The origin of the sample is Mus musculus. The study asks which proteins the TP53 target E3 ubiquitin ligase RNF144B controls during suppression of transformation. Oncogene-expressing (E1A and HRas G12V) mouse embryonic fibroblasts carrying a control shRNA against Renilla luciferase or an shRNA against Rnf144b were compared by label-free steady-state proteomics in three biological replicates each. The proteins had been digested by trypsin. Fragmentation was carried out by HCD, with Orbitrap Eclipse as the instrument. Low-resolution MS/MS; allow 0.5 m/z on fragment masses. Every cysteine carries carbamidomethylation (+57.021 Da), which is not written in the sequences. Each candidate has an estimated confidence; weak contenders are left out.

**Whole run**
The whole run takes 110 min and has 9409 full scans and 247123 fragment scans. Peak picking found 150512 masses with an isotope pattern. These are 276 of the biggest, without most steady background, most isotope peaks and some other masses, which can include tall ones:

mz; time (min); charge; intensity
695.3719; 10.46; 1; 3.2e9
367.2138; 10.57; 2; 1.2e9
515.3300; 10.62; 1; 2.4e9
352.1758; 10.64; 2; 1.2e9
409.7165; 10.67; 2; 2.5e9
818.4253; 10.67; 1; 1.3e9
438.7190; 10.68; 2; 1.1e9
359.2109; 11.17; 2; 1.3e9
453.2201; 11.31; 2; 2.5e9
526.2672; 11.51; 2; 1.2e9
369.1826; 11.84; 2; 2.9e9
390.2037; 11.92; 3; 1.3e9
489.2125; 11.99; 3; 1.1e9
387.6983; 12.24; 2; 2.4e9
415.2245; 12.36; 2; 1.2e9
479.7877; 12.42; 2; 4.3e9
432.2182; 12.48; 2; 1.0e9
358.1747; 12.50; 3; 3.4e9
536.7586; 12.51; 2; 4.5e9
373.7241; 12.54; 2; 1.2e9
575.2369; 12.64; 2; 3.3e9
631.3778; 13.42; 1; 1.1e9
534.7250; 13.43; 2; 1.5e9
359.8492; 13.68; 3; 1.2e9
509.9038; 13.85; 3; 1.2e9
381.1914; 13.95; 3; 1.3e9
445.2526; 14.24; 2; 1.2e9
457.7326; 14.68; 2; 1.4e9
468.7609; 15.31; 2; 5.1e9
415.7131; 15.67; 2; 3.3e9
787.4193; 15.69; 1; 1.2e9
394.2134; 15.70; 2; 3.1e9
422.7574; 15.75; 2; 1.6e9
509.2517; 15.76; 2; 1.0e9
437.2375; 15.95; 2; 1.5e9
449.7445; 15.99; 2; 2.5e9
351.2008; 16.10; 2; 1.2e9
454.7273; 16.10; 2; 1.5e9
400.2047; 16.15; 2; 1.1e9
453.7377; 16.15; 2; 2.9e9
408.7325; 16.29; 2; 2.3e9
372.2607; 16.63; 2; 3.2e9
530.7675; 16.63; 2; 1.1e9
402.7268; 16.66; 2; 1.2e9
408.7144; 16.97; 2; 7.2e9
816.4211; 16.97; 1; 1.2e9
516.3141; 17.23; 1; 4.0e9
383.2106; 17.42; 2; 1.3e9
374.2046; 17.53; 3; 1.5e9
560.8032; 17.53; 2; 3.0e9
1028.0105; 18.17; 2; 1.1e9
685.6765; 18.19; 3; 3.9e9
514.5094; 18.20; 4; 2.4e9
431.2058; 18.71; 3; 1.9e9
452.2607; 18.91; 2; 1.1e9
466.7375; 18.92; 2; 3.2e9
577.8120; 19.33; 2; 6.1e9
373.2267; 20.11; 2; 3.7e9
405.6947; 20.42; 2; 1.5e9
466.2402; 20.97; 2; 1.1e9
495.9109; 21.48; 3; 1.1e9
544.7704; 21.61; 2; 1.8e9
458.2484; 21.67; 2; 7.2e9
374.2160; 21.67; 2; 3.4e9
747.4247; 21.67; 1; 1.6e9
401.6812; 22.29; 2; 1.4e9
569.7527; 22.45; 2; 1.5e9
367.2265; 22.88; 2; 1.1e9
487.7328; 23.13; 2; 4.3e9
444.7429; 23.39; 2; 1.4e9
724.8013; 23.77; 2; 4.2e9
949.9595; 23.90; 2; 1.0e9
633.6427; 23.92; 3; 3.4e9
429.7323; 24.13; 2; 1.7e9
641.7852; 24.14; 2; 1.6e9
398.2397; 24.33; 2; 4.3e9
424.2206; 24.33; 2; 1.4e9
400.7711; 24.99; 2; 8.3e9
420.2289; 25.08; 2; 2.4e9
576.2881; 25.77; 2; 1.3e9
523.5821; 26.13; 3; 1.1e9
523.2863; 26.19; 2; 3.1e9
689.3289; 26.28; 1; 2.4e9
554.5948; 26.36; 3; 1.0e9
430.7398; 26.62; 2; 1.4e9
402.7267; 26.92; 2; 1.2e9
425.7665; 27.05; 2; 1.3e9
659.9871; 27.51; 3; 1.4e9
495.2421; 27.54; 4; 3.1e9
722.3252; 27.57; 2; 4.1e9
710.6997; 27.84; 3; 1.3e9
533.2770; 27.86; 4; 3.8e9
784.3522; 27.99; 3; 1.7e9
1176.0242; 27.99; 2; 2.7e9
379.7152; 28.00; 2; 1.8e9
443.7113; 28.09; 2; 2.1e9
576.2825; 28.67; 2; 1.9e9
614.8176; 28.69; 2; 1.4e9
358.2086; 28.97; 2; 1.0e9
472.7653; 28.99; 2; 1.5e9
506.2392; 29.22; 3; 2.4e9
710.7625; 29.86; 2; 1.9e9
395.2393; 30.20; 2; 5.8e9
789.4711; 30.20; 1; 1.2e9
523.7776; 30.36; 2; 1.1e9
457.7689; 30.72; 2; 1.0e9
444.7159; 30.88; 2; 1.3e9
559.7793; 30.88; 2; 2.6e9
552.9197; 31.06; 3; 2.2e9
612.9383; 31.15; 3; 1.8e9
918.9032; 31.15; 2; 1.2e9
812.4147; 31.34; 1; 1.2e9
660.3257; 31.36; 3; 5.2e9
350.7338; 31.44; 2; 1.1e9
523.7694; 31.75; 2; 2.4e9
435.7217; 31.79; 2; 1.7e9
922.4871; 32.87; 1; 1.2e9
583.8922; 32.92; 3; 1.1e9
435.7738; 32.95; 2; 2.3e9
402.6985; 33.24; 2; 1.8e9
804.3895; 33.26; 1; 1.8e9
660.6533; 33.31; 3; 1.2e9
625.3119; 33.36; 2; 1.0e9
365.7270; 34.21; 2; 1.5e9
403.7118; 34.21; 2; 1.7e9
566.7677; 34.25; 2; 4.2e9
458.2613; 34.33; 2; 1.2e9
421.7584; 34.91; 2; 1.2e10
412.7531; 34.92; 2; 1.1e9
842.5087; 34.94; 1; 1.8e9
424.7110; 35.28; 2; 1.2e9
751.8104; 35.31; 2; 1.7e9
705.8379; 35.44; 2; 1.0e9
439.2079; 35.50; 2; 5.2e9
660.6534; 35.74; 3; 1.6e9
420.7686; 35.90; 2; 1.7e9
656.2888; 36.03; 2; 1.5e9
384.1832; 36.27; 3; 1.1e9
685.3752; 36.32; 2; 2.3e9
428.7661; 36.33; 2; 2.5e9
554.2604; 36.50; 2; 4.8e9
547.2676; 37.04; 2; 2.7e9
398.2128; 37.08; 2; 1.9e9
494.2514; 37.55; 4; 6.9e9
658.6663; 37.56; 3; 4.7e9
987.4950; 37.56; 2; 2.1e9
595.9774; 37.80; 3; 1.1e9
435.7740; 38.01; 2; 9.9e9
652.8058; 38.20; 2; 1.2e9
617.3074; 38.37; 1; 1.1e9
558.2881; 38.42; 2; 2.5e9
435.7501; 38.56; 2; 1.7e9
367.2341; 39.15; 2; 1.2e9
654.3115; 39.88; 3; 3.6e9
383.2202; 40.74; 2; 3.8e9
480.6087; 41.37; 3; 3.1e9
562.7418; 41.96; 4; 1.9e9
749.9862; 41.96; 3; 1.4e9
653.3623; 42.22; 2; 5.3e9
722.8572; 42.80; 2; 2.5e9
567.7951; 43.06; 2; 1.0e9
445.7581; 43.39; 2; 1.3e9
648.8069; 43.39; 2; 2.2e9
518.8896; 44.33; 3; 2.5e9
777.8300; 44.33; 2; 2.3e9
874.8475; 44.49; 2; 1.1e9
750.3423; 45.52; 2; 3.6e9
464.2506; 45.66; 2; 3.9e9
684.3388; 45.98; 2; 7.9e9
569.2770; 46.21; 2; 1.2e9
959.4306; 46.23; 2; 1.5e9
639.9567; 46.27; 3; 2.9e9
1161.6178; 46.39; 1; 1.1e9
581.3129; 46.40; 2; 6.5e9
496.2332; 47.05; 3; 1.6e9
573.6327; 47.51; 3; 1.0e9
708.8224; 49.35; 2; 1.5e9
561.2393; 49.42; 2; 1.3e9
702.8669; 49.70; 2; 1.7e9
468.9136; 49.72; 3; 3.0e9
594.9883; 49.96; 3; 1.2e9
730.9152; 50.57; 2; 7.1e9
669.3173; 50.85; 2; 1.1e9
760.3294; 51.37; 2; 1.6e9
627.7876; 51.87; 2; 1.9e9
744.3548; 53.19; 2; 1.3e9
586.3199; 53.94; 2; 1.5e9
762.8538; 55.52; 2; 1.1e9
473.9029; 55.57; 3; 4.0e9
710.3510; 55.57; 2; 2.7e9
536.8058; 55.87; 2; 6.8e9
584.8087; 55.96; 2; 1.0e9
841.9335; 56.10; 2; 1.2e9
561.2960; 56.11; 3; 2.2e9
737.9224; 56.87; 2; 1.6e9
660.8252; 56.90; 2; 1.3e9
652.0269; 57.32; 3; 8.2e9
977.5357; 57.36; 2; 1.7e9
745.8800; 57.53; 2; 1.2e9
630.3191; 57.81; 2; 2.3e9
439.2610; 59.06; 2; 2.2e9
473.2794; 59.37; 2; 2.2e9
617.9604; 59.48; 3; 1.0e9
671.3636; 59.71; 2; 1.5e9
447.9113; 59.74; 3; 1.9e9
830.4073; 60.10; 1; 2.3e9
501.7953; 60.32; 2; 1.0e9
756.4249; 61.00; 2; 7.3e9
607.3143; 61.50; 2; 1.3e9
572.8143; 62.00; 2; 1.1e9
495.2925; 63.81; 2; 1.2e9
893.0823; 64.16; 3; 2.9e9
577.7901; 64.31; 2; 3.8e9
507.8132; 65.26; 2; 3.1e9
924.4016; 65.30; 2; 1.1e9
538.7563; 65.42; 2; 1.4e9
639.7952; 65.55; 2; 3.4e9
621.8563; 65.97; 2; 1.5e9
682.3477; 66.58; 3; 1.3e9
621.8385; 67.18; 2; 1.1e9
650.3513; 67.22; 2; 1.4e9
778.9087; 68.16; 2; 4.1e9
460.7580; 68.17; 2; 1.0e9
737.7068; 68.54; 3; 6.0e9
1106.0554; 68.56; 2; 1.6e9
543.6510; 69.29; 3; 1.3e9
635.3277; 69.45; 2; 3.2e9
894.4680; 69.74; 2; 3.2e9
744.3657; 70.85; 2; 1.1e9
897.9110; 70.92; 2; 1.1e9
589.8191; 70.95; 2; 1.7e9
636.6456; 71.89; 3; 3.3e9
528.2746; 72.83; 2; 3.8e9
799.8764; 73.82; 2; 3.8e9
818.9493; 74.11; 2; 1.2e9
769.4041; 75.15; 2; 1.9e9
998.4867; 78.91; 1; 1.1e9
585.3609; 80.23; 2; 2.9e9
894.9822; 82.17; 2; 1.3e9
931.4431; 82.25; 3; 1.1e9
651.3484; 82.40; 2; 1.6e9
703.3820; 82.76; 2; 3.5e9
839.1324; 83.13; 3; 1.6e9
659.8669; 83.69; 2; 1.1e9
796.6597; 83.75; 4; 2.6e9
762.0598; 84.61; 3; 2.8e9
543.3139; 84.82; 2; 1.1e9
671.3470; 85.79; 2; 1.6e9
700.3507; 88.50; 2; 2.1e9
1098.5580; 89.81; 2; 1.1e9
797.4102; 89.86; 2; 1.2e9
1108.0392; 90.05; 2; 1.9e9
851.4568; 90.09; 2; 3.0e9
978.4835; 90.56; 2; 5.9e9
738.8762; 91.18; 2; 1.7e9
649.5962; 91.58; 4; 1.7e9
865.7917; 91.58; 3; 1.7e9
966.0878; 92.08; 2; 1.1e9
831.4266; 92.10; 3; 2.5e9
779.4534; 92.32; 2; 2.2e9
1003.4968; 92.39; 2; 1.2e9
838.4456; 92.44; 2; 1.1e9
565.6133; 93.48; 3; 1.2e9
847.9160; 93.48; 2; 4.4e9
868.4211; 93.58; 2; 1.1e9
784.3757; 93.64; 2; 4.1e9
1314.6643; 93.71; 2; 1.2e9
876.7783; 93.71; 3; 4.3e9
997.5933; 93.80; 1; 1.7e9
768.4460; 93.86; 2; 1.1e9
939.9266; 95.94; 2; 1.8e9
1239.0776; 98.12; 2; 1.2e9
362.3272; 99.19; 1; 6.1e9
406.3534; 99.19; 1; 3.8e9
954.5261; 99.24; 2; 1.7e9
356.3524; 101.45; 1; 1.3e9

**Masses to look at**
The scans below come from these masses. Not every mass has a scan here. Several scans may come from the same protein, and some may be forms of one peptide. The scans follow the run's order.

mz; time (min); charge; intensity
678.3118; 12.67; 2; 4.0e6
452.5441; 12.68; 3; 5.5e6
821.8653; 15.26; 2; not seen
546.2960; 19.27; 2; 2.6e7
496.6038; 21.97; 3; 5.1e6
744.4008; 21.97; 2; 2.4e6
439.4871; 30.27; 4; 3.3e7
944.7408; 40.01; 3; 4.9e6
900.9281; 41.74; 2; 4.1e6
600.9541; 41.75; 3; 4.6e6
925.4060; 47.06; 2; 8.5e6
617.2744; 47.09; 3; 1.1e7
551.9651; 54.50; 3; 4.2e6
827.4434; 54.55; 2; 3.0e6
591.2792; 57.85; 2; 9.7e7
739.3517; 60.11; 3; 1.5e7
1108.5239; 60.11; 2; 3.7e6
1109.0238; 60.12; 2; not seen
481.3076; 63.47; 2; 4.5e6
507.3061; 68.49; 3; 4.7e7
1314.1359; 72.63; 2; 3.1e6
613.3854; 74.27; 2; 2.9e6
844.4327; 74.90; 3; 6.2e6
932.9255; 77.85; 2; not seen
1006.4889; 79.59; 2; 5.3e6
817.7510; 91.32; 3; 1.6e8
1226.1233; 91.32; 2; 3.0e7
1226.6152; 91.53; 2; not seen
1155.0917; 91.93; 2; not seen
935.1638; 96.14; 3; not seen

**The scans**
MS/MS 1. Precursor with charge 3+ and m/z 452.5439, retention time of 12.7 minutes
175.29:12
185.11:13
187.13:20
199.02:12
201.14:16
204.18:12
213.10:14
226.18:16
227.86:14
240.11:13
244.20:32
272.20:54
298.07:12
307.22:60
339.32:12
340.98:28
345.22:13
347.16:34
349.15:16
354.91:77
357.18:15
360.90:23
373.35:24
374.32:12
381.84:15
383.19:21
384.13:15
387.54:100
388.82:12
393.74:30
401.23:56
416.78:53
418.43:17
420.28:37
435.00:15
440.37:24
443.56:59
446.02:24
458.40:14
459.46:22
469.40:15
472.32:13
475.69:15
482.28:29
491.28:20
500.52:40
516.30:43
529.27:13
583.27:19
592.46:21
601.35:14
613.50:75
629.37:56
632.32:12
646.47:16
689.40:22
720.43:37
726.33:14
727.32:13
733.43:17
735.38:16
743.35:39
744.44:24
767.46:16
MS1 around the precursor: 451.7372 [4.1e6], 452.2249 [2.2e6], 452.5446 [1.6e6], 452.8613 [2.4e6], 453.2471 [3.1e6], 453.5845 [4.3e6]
Annotated peaks: 175.29 (y1) | 201.14 (b3++ or y3++) | 272.20 (y2) | 307.22 (y5++) | 383.19 (b3-H2O or y3-H2O) | 401.23 (y3 or b3) | 469.40 (b8-H2O++ or y8-H2O++) | 472.32 (a4) | 482.28 (b4-H2O) | 516.30 (y4) | 629.37 (b5) | 743.35 (b6) | 744.44 (b6 M+1)
Proposed sequence: ERDVENPDEPR (99%)
Source protein: Rab3 GTPase-activating protein non-catalytic subunit (Rab3gap2, Q8BMG7)

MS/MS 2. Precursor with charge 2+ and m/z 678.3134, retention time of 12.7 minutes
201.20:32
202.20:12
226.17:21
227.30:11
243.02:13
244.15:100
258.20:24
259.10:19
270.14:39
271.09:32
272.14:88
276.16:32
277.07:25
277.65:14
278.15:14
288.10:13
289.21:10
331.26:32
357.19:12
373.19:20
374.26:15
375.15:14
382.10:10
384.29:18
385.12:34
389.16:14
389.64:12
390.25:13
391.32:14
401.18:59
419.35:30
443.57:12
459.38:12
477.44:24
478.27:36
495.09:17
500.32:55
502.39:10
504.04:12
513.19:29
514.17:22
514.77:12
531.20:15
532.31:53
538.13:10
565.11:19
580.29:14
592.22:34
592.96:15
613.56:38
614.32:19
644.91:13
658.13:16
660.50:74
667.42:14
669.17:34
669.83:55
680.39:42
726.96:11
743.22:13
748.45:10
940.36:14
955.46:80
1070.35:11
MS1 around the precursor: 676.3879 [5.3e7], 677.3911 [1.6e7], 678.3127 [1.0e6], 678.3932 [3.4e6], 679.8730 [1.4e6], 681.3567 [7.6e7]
Annotated peaks: 258.20 (a2) | 272.14 (y2) | 373.19 (a3) | 384.29 (y3-NH3 or b3-NH3) | 401.18 (y3 or b3) | 478.27 (y8++ or b8++) | 500.32 (b4) | 669.17 (p-H2O++) | 743.22 (b6) | 955.46 (y8) | 1070.35 (y9)
Proposed sequence: ERDVENPDEPR (99%)
Source protein: Rab3 GTPase-activating protein non-catalytic subunit (Rab3gap2, Q8BMG7)

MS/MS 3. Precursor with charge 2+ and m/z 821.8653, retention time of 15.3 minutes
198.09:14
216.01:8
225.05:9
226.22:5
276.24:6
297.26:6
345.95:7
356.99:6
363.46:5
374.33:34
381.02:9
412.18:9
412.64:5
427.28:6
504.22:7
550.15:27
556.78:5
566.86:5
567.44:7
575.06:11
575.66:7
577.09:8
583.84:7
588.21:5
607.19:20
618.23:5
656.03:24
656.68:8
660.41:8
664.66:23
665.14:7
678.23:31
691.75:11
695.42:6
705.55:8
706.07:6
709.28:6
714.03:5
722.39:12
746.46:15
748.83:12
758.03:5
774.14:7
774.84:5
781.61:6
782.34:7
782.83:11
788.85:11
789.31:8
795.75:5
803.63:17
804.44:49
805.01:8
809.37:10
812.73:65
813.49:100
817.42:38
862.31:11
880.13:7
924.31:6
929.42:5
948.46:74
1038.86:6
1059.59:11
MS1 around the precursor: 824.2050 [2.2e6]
Annotated peaks: 198.09 (b2-H2O) | 216.01 (b2) | 297.26 (b3-H2O) | 374.33 (y3) | 412.18 (b4-H2O) | 550.15 (b5-NH3) | 567.44 (b5) | 607.19 (y10++) | 618.23 (y5) | 656.03 (y11-H2O++) | 678.23 (b6-NH3) | 695.42 (b6) | 746.46 (y6) | 758.03 (y13++) | 809.37 (b7-NH3) | 812.73 (p-H2O++) | 817.42 (y7) | 948.46 (y8) | 1059.59 (y9-NH3)
Proposed sequence: QSVN(+0.98)HQMAQEDAQR (99%)
Source protein: Annexin A7 (Anxa7, Q07076)

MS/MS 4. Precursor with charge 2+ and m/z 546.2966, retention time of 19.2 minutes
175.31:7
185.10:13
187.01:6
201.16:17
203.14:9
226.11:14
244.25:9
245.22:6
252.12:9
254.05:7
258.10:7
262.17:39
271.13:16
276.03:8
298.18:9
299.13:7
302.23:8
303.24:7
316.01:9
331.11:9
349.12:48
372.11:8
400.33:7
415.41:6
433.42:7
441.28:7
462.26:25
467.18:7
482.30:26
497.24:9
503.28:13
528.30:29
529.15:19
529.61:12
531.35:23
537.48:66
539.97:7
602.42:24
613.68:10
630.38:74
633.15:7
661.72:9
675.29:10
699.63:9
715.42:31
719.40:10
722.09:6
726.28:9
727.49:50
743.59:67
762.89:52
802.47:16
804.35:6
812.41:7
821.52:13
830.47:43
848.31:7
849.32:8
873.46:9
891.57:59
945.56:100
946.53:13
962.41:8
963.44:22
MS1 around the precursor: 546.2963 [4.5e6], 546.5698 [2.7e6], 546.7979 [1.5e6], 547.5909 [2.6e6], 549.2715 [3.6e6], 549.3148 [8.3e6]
Annotated peaks: 244.25 (y2-H2O) | 254.05 (b2-NH3) | 262.17 (y2) | 271.13 (b2) | 331.11 (y3-H2O) | 349.12 (y3) | 462.26 (y4) | 531.35 (b4) | 537.48 (p-H2O++) | 630.38 (b5) | 726.28 (b6-NH3) | 743.59 (b6) | 804.35 (y7-NH3) | 812.41 (b7-H2O) | 821.52 (y7) | 830.47 (b7) | 945.56 (b8) | 946.53 (b8 M+1)
Proposed sequence: RNPYVLSDK (99%)
Source protein: Leucyl-cystinyl aminopeptidase (Lnpep, Q8C129)

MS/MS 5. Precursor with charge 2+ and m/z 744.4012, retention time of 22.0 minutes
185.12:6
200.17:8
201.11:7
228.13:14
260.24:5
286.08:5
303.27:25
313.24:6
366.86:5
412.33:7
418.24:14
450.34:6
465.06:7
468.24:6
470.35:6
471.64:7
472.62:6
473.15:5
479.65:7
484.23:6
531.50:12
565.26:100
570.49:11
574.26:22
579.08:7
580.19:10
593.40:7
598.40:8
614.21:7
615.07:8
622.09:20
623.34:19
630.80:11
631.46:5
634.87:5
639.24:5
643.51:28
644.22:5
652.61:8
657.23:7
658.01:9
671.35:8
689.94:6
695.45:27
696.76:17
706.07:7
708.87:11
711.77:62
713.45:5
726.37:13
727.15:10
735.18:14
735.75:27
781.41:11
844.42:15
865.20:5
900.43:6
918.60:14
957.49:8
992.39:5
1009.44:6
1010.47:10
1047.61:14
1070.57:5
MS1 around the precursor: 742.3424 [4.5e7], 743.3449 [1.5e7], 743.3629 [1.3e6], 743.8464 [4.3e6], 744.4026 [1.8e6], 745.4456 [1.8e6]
Annotated peaks: 185.12 (b2) | 228.13 (y2-H2O) | 303.27 (y3) | 313.24 (b3) | 418.24 (y4) | 531.50 (y5) | 570.49 (b5) | 622.09 (b11++) | 643.51 (y11-H2O++) | 652.61 (y11++) | 708.87 (y12++) | 735.75 (p-H2O++) | 781.41 (y7) | 844.42 (b7) | 918.60 (y8) | 957.49 (b8) | 1047.61 (y9) | 1070.57 (b9)
Proposed sequence: ALQQEHHIIDGVK (99%)
Source protein: SRA stem-loop-interacting RNA-binding protein, mitochondrial (Slirp, Q9D8T7)

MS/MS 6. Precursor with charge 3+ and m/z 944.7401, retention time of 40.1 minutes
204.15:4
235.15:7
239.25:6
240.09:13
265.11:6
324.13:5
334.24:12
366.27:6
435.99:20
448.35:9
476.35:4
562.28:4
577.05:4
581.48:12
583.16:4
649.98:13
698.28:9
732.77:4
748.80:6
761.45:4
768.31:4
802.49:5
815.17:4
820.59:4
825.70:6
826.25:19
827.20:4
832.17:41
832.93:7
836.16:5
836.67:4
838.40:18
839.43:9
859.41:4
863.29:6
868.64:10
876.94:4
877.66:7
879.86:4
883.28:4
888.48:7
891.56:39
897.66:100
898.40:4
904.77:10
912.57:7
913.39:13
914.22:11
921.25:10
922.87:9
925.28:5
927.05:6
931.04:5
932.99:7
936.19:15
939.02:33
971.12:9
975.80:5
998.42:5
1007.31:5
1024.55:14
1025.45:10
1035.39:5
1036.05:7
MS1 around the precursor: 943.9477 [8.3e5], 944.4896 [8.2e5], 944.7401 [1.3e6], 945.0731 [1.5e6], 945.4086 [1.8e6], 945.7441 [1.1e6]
Annotated peaks: 240.09 (b3) | 435.99 (y3) | 448.35 (a5) | 476.35 (b5) | 581.48 (y8++) | 649.98 (y9++) | 698.28 (y10++) | 832.17 (y20+++) | 838.40 (y6) | 839.43 (y6 M+1) | 891.56 (y22-H2O+++) | 897.66 (y22+++) | 913.39 (y14++) | 921.25 (y23+++) | 939.02 (p-H2O+++) | 971.12 (y15++) | 1024.55 (y7) | 1025.45 (y7 M+1) | 1035.39 (y16++)
Proposed sequence: AAPVHTGEEDAEETPHHWWTDTCR (99%)
Source protein: Processing of 1, ribonuclease P/MRP family, (S. cerevisiae) (Pop1, Q8K205)

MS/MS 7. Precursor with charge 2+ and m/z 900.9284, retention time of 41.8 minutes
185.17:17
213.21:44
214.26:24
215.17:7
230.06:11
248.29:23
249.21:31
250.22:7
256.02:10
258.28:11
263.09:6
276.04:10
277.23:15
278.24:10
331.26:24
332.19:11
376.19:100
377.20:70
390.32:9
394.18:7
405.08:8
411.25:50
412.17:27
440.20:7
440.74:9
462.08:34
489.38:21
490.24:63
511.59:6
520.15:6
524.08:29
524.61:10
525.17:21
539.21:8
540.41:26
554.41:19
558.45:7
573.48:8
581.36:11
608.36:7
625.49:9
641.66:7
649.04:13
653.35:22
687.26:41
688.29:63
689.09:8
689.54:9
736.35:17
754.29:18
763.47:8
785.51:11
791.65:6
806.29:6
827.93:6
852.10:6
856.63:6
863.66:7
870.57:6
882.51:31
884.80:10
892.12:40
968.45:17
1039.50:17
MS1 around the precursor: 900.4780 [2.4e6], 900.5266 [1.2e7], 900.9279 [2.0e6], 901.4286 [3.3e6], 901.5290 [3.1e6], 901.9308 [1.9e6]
Annotated peaks: 256.02 (b2) | 276.04 (y2) | 405.08 (y3) | 520.15 (y4) | 581.36 (b5) | 649.04 (y5) | 763.47 (b13++) | 827.93 (b14++) | 892.12 (p-H2O++) | 968.45 (b8) | 1039.50 (b9)
Proposed sequence: RVPEVEEEALEDEEK (99%)
Source protein: U4/U6.U5 tri-snRNP-associated protein 1 (Sart1, Q9Z315)

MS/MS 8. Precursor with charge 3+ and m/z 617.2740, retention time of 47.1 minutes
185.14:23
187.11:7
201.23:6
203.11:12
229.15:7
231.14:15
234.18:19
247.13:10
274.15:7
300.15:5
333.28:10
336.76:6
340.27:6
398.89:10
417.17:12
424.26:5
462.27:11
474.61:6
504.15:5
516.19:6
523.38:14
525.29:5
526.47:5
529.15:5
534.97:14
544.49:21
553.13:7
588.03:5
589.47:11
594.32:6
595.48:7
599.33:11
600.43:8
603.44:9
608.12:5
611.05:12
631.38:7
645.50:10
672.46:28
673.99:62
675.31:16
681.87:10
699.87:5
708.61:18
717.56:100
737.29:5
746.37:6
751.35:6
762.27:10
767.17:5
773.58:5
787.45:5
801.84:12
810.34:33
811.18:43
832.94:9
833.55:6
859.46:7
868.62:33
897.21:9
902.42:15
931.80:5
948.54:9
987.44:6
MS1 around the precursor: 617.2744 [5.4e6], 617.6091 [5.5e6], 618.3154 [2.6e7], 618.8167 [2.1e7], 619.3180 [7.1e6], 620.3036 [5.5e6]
Annotated peaks: 203.11 (a2) | 231.14 (b2) | 234.18 (y2) | 333.28 (y3) | 336.76 (y6++) | 417.17 (b3) | 462.27 (y4) | 504.15 (b4) | 523.38 (b10-H2O++) | 544.49 (y10++) | 645.50 (y12++) | 672.46 (y6) | 673.99 (y13++) | 708.61 (y14-H2O++) | 717.56 (y14++) | 787.45 (y7) | 810.34 (y15++) | 902.42 (y8) | 948.54 (b9)
Proposed sequence: DDWSGSDGKDDPIEVSK (99%)
Source protein: Nuclear pore complex protein Nup133 (Nup133, Q8R0G9)

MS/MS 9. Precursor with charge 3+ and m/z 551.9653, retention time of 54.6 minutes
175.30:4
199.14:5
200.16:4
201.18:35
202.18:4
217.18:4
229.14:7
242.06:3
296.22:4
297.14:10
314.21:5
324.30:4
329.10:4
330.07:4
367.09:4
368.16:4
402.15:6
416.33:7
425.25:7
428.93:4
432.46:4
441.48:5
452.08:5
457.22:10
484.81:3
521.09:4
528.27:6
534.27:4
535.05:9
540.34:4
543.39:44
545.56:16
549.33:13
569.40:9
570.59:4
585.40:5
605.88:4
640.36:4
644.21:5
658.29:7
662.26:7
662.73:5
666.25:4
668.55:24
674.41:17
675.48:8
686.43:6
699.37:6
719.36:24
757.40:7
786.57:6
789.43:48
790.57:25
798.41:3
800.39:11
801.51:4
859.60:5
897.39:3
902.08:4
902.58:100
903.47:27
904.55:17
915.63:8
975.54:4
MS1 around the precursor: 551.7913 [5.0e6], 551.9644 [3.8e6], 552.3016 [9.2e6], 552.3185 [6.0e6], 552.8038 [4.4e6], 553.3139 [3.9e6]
Annotated peaks: 329.10 (y3) | 457.22 (y4) | 543.39 (y9++) | 569.40 (b5) | 570.59 (b5 M+1) | 585.40 (y5) | 668.55 (b6) | 686.43 (y6) | 800.39 (y7) | 801.51 (y7 M+1)
Proposed sequence: RGILEVWNTQQGPR (99%)
Source protein: Rab3 GTPase-activating protein non-catalytic subunit (Rab3gap2, Q8BMG7)

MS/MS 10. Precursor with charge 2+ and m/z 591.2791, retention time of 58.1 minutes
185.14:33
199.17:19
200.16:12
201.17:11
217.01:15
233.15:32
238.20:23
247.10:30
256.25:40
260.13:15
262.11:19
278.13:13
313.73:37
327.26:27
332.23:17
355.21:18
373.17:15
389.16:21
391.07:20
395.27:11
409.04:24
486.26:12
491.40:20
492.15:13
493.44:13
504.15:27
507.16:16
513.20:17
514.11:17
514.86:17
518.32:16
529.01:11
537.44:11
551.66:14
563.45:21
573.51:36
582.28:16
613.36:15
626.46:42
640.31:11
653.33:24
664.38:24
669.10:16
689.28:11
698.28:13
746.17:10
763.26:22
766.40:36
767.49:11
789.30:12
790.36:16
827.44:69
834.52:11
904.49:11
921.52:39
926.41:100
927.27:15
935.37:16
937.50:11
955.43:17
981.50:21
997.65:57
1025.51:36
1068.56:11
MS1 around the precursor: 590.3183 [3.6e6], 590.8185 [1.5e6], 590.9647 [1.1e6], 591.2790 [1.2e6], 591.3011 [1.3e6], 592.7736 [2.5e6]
Annotated peaks: 185.14 (b2) | 238.20 (b3-H2O) | 256.25 (b3) | 262.11 (y2) | 327.26 (a4) | 355.21 (b4) | 373.17 (y3-H2O) | 391.07 (y3) | 486.26 (y4-H2O) | 504.15 (y4) | 518.32 (b5) | 582.28 (p-H2O++) | 664.38 (y5) | 827.44 (y6) | 926.41 (y7) | 927.27 (y7 M+1) | 997.65 (y8)
Proposed sequence: PSAVYCIEDK (99%)
Source protein: U4/U6.U5 tri-snRNP-associated protein 1 (Sart1, Q9Z315)

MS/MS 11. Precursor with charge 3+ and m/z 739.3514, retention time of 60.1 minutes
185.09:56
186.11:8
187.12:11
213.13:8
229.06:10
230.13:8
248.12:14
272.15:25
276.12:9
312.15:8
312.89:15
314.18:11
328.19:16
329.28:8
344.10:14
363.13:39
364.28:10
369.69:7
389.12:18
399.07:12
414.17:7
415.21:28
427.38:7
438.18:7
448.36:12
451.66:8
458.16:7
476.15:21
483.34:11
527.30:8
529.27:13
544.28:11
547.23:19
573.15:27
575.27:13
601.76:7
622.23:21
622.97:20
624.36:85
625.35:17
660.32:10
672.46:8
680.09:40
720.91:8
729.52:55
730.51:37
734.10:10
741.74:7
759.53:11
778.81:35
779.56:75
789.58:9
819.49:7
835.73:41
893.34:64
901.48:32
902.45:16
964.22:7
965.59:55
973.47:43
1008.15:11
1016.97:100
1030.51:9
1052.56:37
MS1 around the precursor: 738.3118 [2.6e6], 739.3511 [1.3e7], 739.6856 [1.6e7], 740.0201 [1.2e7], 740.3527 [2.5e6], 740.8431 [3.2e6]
Annotated peaks: 185.09 (b2) | 272.15 (b3) | 312.15 (y2) | 312.89 (y5++) | 369.69 (y6++) | 414.17 (b4-H2O) | 415.21 (y11+++ or b4-NH3) | 527.30 (y4) | 529.27 (b5-H2O) | 544.28 (y9++) | 547.23 (b5) | 573.15 (y10++) | 622.23 (y11++) | 624.36 (y5) | 625.35 (y5 M+1) | 660.32 (b6) | 680.09 (y12++) | 729.52 (y13++) | 759.53 (b7) | 778.81 (y14++) | 835.73 (y15++) | 893.34 (y16++) | 901.48 (y7) | 902.45 (y7 M+1) | 973.47 (b9) | 1030.51 (y8)
Proposed sequence: LASCDIVVDVGGEYNPQSHR (99%)
Source protein: MYG1 exonuclease (Myg1, Q9JK81)

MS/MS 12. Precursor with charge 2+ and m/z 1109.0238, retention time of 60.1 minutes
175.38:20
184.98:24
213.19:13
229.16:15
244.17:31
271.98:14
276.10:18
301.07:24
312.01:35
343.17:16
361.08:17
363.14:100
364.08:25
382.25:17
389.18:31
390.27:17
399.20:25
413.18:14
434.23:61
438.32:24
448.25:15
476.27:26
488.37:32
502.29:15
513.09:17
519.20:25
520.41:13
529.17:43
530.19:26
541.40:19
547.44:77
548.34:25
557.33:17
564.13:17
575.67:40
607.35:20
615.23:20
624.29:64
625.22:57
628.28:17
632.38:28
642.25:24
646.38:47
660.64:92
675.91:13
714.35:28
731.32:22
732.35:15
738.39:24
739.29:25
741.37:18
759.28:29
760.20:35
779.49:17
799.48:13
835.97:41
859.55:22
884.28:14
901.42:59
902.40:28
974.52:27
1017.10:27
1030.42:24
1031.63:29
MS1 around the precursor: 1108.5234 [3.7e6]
Annotated peaks: 184.98 (b2) | 244.17 (a3) | 271.98 (b3) | 312.01 (y2) | 382.25 (y3-NH3) | 399.20 (y3) | 519.20 (a5) | 529.17 (b5-H2O) | 547.44 (b5) | 548.34 (b5 M+1) | 607.35 (y5-NH3) | 624.29 (y5) | 632.38 (a6) | 642.25 (b6-H2O) | 731.32 (a7) | 738.39 (y6) | 741.37 (b7-H2O) | 759.28 (b7) | 901.42 (y7) | 902.40 (y7 M+1) | 1030.42 (y8)
Proposed sequence: LASCDIVVDVGGEYNPQSHR with an M+1 precursor (98%)
Source protein: MYG1 exonuclease (Myg1, Q9JK81)

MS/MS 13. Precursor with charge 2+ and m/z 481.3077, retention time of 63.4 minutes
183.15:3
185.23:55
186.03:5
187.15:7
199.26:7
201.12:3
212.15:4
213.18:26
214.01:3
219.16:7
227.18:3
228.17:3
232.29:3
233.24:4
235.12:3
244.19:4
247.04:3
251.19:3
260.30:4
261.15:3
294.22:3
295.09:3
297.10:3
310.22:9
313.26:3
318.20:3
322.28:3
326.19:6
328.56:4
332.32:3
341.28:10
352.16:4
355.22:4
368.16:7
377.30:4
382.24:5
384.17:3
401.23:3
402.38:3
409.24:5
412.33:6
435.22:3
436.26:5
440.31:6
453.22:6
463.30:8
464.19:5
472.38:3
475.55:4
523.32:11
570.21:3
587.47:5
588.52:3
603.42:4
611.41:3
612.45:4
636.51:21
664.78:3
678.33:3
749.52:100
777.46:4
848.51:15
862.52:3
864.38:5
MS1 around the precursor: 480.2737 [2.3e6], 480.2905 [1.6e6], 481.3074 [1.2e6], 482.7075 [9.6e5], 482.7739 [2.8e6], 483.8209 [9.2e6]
Annotated peaks: 185.23 (a2) | 213.18 (b2) | 310.22 (y2) | 326.19 (b3) | 409.24 (y3) | 523.32 (y4) | 636.51 (y5) | 749.52 (y6) | 848.51 (y7)
Proposed sequence: LVLLNVYK (99%)
Source protein: tRNA N(3)-cytidine methyltransferase METTL6 (Mettl6, Q8BVH9)

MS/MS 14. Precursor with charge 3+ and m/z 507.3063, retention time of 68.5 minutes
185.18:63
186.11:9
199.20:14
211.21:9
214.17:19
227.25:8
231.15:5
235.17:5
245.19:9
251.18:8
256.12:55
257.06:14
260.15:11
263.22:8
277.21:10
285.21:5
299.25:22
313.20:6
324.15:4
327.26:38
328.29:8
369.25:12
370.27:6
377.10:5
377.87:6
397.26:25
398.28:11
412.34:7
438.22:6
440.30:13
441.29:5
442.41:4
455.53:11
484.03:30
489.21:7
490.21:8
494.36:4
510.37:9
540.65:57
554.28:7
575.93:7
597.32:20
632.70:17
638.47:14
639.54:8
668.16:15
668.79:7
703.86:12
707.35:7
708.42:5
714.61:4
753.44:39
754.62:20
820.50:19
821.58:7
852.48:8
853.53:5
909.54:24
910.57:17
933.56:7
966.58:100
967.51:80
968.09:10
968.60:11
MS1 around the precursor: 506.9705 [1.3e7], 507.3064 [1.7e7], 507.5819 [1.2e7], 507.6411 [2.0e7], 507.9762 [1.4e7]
Annotated peaks: 185.18 (b2) | 199.20 (y3++) | 256.12 (b3) | 260.15 (y2) | 277.21 (b6++) | 299.25 (a4) | 327.26 (b4) | 397.26 (y3) | 412.34 (a5) | 440.30 (b5) | 455.53 (y8++) | 484.03 (y9++) | 510.37 (y4) | 540.65 (y10++) | 597.32 (y11++) | 632.70 (y12++) | 638.47 (y5) | 668.16 (y13++) | 703.86 (y14++) | 753.44 (y6) | 754.62 (y6 M+1) | 852.48 (y7) | 853.53 (y7 M+1) | 909.54 (y8) | 910.57 (y8 M+1) | 966.58 (y9)
Proposed sequence: LAAAILGGVDQIHIK with an M+1 precursor (90%)
Source protein: rRNA 2'-O-methyltransferase fibrillarin (Fbl, P35550) (or a close relative)

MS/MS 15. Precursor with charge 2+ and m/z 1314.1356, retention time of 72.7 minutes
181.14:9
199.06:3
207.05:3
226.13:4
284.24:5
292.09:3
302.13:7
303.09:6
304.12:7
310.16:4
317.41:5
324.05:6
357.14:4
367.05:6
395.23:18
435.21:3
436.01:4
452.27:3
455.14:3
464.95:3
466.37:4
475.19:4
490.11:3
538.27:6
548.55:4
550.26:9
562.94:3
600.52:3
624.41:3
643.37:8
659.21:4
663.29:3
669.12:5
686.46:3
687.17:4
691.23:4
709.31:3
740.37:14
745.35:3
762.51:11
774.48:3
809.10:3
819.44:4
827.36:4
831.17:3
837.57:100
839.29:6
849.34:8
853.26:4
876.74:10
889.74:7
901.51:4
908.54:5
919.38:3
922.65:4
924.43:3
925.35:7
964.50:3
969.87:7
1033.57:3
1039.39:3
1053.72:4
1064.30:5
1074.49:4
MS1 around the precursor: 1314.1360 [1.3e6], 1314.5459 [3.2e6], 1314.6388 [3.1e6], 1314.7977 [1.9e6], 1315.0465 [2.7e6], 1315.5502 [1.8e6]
Annotated peaks: 302.13 (b2) | 643.37 (y7) | 663.29 (a5) | 691.23 (b5) | 740.37 (y8) | 819.44 (y9-H2O) | 837.57 (y9) | 849.34 (b7) | 908.54 (y10)
Proposed sequence: WDYPEGTPSGGSSTLPSAPPPASAGLK (90%)
Source protein: Negative regulator of P-body association (Nbdy, A0A0N4SUI7)

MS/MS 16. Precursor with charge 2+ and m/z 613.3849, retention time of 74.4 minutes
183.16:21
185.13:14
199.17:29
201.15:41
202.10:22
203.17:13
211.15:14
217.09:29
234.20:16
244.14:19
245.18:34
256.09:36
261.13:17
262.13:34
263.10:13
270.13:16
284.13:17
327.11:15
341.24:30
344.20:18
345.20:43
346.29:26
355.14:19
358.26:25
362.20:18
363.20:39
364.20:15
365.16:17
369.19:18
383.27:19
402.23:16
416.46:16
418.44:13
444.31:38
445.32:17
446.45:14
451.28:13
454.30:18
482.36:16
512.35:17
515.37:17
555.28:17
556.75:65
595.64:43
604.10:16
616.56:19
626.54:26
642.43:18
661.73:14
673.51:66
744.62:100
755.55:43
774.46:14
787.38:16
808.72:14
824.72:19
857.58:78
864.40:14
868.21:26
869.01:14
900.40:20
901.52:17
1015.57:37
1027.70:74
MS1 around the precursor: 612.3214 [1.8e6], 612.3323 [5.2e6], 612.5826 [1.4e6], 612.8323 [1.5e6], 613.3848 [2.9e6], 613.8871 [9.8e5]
Annotated peaks: 199.17 (b2) | 256.09 (b3) | 341.24 (a4) | 345.20 (y3) | 369.19 (b4) | 402.23 (y4) | 454.30 (a5) | 482.36 (b5) | 515.37 (y5) | 616.56 (y6) | 673.51 (y7) | 744.62 (y8) | 824.72 (b9) | 857.58 (y9) | 1027.70 (y11)
Proposed sequence: VVGLLAGTLGVAR (99%)
Source protein: 2-(3-amino-3-carboxypropyl)histidine synthase subunit 2 (Dph2, Q9CR25)

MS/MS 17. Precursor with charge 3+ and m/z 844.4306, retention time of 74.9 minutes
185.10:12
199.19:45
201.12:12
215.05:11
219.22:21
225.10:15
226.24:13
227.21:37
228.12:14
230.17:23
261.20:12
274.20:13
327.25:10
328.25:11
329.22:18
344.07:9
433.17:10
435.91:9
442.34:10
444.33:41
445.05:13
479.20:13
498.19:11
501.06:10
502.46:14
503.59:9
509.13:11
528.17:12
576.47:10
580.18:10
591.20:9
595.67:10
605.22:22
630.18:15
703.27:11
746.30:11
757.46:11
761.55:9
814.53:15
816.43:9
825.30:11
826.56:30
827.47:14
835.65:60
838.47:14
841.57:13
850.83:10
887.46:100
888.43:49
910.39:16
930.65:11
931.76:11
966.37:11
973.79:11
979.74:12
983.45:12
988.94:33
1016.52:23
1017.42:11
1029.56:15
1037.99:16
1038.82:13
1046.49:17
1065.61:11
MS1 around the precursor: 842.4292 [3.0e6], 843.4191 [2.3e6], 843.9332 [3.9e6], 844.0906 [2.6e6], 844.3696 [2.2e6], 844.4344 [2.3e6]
Annotated peaks: 199.19 (a2) | 227.21 (b2) | 274.20 (y2) | 328.25 (b3) | 444.33 (y7++) | 502.46 (y4) | 814.53 (b7-NH3) | 887.46 (y7) | 888.43 (y7 M+1) | 988.94 (y16++) | 1016.52 (y8) | 1017.42 (y8 M+1) | 1037.99 (y17++)
Proposed sequence: LLTQVYLSHTAWTEPCQVEVR with an M+1 precursor (99%)
Source protein: Integrator complex subunit 4 (Ints4, Q8CIM8)

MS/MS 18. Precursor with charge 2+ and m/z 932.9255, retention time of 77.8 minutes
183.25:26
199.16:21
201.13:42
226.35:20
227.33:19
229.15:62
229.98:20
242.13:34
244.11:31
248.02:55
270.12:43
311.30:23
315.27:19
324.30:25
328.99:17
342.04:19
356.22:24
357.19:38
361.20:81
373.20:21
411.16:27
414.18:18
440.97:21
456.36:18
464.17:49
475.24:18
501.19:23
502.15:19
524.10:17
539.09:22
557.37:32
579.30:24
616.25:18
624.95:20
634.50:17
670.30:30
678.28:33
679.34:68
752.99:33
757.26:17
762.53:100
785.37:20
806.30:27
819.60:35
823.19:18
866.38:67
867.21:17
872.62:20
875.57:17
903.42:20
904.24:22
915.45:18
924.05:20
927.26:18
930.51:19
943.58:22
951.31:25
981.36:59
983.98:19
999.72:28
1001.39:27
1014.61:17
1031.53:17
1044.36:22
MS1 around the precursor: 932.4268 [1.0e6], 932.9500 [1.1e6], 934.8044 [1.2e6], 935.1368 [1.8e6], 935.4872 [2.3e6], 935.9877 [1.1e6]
Annotated peaks: 201.13 (a2) | 229.15 (b2) | 464.17 (y3) | 557.37 (b5) | 579.30 (y4) | 670.30 (b6) | 678.28 (y5) | 762.53 (y13++) | 866.38 (y7) | 867.21 (y7 M+1) | 924.05 (p-H2O++) | 981.36 (y8)
Proposed sequence: EVLQSLVDDGMVDCER (99%)
Source protein: Meiotic nuclear division protein 1 homolog (Mnd1, Q8K396)

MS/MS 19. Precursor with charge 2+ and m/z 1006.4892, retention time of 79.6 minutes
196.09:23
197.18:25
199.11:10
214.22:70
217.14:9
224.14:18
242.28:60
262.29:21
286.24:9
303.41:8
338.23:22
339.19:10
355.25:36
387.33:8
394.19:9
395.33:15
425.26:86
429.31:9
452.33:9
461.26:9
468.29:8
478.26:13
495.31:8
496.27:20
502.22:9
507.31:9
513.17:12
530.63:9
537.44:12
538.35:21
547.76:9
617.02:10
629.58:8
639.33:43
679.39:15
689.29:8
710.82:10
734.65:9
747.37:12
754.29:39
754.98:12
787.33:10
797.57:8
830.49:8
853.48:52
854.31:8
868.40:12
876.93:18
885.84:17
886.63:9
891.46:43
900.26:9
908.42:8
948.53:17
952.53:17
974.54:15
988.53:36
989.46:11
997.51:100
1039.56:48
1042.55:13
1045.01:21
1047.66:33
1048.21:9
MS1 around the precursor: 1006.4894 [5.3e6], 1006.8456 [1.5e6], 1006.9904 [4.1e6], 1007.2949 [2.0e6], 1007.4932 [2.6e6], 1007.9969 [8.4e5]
Annotated peaks: 214.22 (a2) | 224.14 (b2-H2O) | 242.28 (b2) | 262.29 (y2) | 338.23 (b3-NH3) | 355.25 (b3) | 394.19 (b4-H2O) | 395.33 (b4-NH3) | 425.26 (y3) | 495.31 (b5-H2O) | 496.27 (b5-NH3) | 538.35 (y4) | 639.33 (y5) | 754.29 (y6) | 830.49 (a8) | 853.48 (y7) | 854.31 (y7 M+1) | 952.53 (y8) | 997.51 (p-H2O++) | 1039.56 (y9) | 1042.55 (b10-H2O)
Proposed sequence: QLLGTSEEDSVVDTIYDK (99%)
Source protein: MYG1 exonuclease (Myg1, Q9JK81)

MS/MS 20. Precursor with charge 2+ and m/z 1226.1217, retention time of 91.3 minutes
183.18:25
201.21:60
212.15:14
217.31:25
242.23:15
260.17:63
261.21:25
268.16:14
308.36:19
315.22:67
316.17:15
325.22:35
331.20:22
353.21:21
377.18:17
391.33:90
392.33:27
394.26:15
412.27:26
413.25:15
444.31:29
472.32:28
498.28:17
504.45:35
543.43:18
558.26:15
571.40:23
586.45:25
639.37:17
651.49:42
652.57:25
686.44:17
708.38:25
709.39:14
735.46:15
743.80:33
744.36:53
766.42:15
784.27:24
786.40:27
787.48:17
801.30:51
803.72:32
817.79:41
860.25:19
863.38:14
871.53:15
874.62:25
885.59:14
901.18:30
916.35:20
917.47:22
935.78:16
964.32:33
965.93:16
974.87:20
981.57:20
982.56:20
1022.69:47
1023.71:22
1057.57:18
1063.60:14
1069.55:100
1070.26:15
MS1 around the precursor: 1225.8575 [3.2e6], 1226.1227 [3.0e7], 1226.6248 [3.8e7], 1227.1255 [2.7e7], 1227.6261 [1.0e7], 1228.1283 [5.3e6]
Annotated peaks: 183.18 (b2-H2O) | 201.21 (b2) | 242.23 (y2-H2O) | 260.17 (y2) | 315.22 (b3) | 391.33 (y3) | 392.33 (y3 M+1) | 394.26 (b4-H2O) | 412.27 (b4) | 504.45 (y4) | 639.37 (b7) | 651.49 (y5) | 766.42 (y6) | 786.40 (b8) | 787.48 (b8 M+1) | 885.59 (b9) | 935.78 (y16++) | 964.32 (y17++) | 981.57 (y8) | 1022.69 (b10) | 1023.71 (b10 M+1) | 1063.60 (y9-NH3)
Proposed sequence: SINPLGGFVHYGEVTNDFIMLK (99%)
Source protein: Large ribosomal subunit protein uL3 (Rpl3, P27659)

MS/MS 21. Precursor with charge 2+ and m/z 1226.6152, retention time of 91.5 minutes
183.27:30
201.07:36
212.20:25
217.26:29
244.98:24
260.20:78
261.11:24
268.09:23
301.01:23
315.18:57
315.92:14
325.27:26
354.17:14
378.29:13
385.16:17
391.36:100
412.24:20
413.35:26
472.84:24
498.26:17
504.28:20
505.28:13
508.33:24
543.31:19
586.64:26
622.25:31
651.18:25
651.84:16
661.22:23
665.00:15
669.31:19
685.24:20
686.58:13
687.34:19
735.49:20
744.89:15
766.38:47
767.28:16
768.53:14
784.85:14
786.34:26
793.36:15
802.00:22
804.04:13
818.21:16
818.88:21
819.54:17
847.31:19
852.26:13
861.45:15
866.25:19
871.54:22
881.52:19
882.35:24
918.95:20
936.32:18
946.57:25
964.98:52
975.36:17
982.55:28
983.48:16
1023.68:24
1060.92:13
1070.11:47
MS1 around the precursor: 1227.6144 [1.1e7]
Relative to scan 20, this peptide measures about 0.99 Da heavier. Recurring here: that scan's b3, b4, b8, y2, y3, y4, y5 and y6.
Annotated peaks: 201.07 (b2) | 260.20 (y2) | 315.18 (b3) | 391.36 (y3) | 412.24 (b4) | 504.28 (y4) | 508.33 (b5-NH3) | 622.25 (b7-NH3 or b12++) | 651.18 (y5) | 766.38 (y6) | 767.28 (y6 M+1) | 768.53 (b8-H2O) | 786.34 (b8) | 881.52 (y7) | 982.55 (y8) | 983.48 (y8 M+1)
Proposed sequence: SINPLGGFVHYGEVTN(+0.98)DFIMLK (95%)
Source protein: Large ribosomal subunit protein uL3 (Rpl3, P27659)

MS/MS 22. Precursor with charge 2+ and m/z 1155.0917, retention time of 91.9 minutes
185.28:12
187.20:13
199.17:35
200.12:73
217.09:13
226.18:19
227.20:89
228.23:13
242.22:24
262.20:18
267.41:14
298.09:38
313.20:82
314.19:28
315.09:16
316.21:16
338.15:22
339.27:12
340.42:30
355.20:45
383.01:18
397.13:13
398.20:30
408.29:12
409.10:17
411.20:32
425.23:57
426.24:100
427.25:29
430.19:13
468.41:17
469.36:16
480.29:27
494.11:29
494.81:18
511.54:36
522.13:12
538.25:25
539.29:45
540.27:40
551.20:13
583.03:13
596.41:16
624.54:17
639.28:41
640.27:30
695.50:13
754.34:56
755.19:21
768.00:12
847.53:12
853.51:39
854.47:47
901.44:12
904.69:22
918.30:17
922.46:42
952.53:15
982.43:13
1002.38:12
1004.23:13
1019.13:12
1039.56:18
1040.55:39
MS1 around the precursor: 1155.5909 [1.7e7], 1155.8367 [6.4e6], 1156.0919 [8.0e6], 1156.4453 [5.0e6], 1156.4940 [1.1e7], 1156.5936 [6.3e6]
Against scan 19, the neutral mass is about 297.20 Da heavier. The peaks in common include that scan's y2, y3, y4, y5, y6, y7, y8 and y9. Shifted by that mass: scan 19's b2 to 539.29 (b5 here).
Annotated peaks: 199.17 (a2) | 227.20 (b2) | 262.20 (y2) | 298.09 (b3) | 398.20 (a4) | 408.29 (b4-H2O) | 425.23 (y3) | 426.24 (b4) | 427.25 (b4 M+1) | 538.25 (y4) | 539.29 (b5) | 639.28 (y5) | 754.34 (y6) | 755.19 (y6 M+1) | 853.51 (y7) | 952.53 (y8) | 1039.56 (y9)
Proposed sequence: LLAQLLGTSEEDSVVDTIYDK (99%)
Source protein: MYG1 exonuclease (Myg1, Q9JK81)

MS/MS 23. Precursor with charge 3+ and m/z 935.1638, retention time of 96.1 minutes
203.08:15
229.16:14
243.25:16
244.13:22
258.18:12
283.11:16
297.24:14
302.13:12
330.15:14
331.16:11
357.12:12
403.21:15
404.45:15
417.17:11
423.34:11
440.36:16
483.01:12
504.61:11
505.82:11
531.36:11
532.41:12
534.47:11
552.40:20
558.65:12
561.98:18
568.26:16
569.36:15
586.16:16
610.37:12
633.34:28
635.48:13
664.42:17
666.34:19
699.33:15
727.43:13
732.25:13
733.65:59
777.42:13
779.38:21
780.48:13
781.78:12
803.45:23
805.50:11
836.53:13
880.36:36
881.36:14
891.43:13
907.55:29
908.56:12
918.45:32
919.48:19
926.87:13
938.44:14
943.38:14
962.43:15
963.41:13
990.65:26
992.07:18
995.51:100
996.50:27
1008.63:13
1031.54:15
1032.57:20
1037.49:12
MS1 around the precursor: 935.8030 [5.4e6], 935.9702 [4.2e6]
Annotated peaks: 258.18 (y2-H2O) | 532.41 (y4) | 568.26 (b7-H2O) | 633.34 (y5) | 699.33 (b8) | 732.25 (y6) | 803.45 (y7) | 918.45 (y8) | 919.48 (y8 M+1) | 995.51 (b11) | 996.50 (b11 M+1) | 1031.54 (y9)
Proposed sequence: GASLSGLLPAQTSLEYALLDAVTQQEK (90%)
Source protein: NHL repeat-containing protein 2 (Nhlrc2, Q8BZW8)

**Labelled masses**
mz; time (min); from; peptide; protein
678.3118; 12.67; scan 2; ERDVENPDEPR; Rab3gap2
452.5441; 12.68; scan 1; ERDVENPDEPR; Rab3gap2
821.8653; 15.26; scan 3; QSVN(+0.98)HQMAQEDAQR; Anxa7
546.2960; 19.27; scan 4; RNPYVLSDK; Lnpep
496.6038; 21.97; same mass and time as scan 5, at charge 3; ALQQEHHIIDGVK; Slirp
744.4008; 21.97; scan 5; ALQQEHHIIDGVK; Slirp
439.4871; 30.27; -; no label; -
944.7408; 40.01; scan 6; AAPVHTGEEDAEETPHHWWTDTCR; Pop1
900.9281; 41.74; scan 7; RVPEVEEEALEDEEK; Sart1
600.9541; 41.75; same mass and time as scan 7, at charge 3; RVPEVEEEALEDEEK; Sart1
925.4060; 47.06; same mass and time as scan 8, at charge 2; DDWSGSDGKDDPIEVSK; Nup133
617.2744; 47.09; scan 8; DDWSGSDGKDDPIEVSK; Nup133
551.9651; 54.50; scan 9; RGILEVWNTQQGPR; Rab3gap2
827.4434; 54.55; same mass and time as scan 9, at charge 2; RGILEVWNTQQGPR; Rab3gap2
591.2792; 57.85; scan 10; PSAVYCIEDK; Sart1
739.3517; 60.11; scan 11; LASCDIVVDVGGEYNPQSHR; Myg1
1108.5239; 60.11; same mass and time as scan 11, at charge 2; LASCDIVVDVGGEYNPQSHR; Myg1
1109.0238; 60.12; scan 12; LASCDIVVDVGGEYNPQSHR with an M+1 precursor; Myg1
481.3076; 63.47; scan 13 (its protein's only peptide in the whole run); LVLLNVYK; Mettl6 (rests on one peptide)
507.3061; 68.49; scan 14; LAAAILGGVDQIHIK with an M+1 precursor; Fbl (or a close relative)
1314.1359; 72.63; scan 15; WDYPEGTPSGGSSTLPSAPPPASAGLK; Nbdy
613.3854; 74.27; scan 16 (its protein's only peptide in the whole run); VVGLLAGTLGVAR; Dph2 (rests on one peptide)
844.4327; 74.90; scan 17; LLTQVYLSHTAWTEPCQVEVR with an M+1 precursor; Ints4
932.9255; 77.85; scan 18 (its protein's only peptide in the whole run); EVLQSLVDDGMVDCER; Mnd1 (rests on one peptide)
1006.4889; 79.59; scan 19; QLLGTSEEDSVVDTIYDK; Myg1
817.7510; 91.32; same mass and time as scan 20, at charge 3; SINPLGGFVHYGEVTNDFIMLK; Rpl3
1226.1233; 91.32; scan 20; SINPLGGFVHYGEVTNDFIMLK; Rpl3
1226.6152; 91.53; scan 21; SINPLGGFVHYGEVTN(+0.98)DFIMLK; Rpl3
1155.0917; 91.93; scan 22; LLAQLLGTSEEDSVVDTIYDK; Myg1
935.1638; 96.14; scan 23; GASLSGLLPAQTSLEYALLDAVTQQEK; Nhlrc2

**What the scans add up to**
- Scans 1, 2 and 9: 2 peptides of Rab3 GTPase-activating protein non-catalytic subunit (Rab3gap2, Q8BMG7). These scans cover residues 470-483 and 960-970 of its 1366 residues.
- Scans 7 and 10: 2 peptides of U4/U6.U5 tri-snRNP-associated protein 1 (Sart1, Q9Z315). These scans cover residues 446-460 and 675-684 of its 806 residues.
- Scans 11, 12, 19 and 22: 3 peptides of MYG1 exonuclease (Myg1, Q9JK81). These scans cover residues 84-103 and 142-162 of its 380 residues.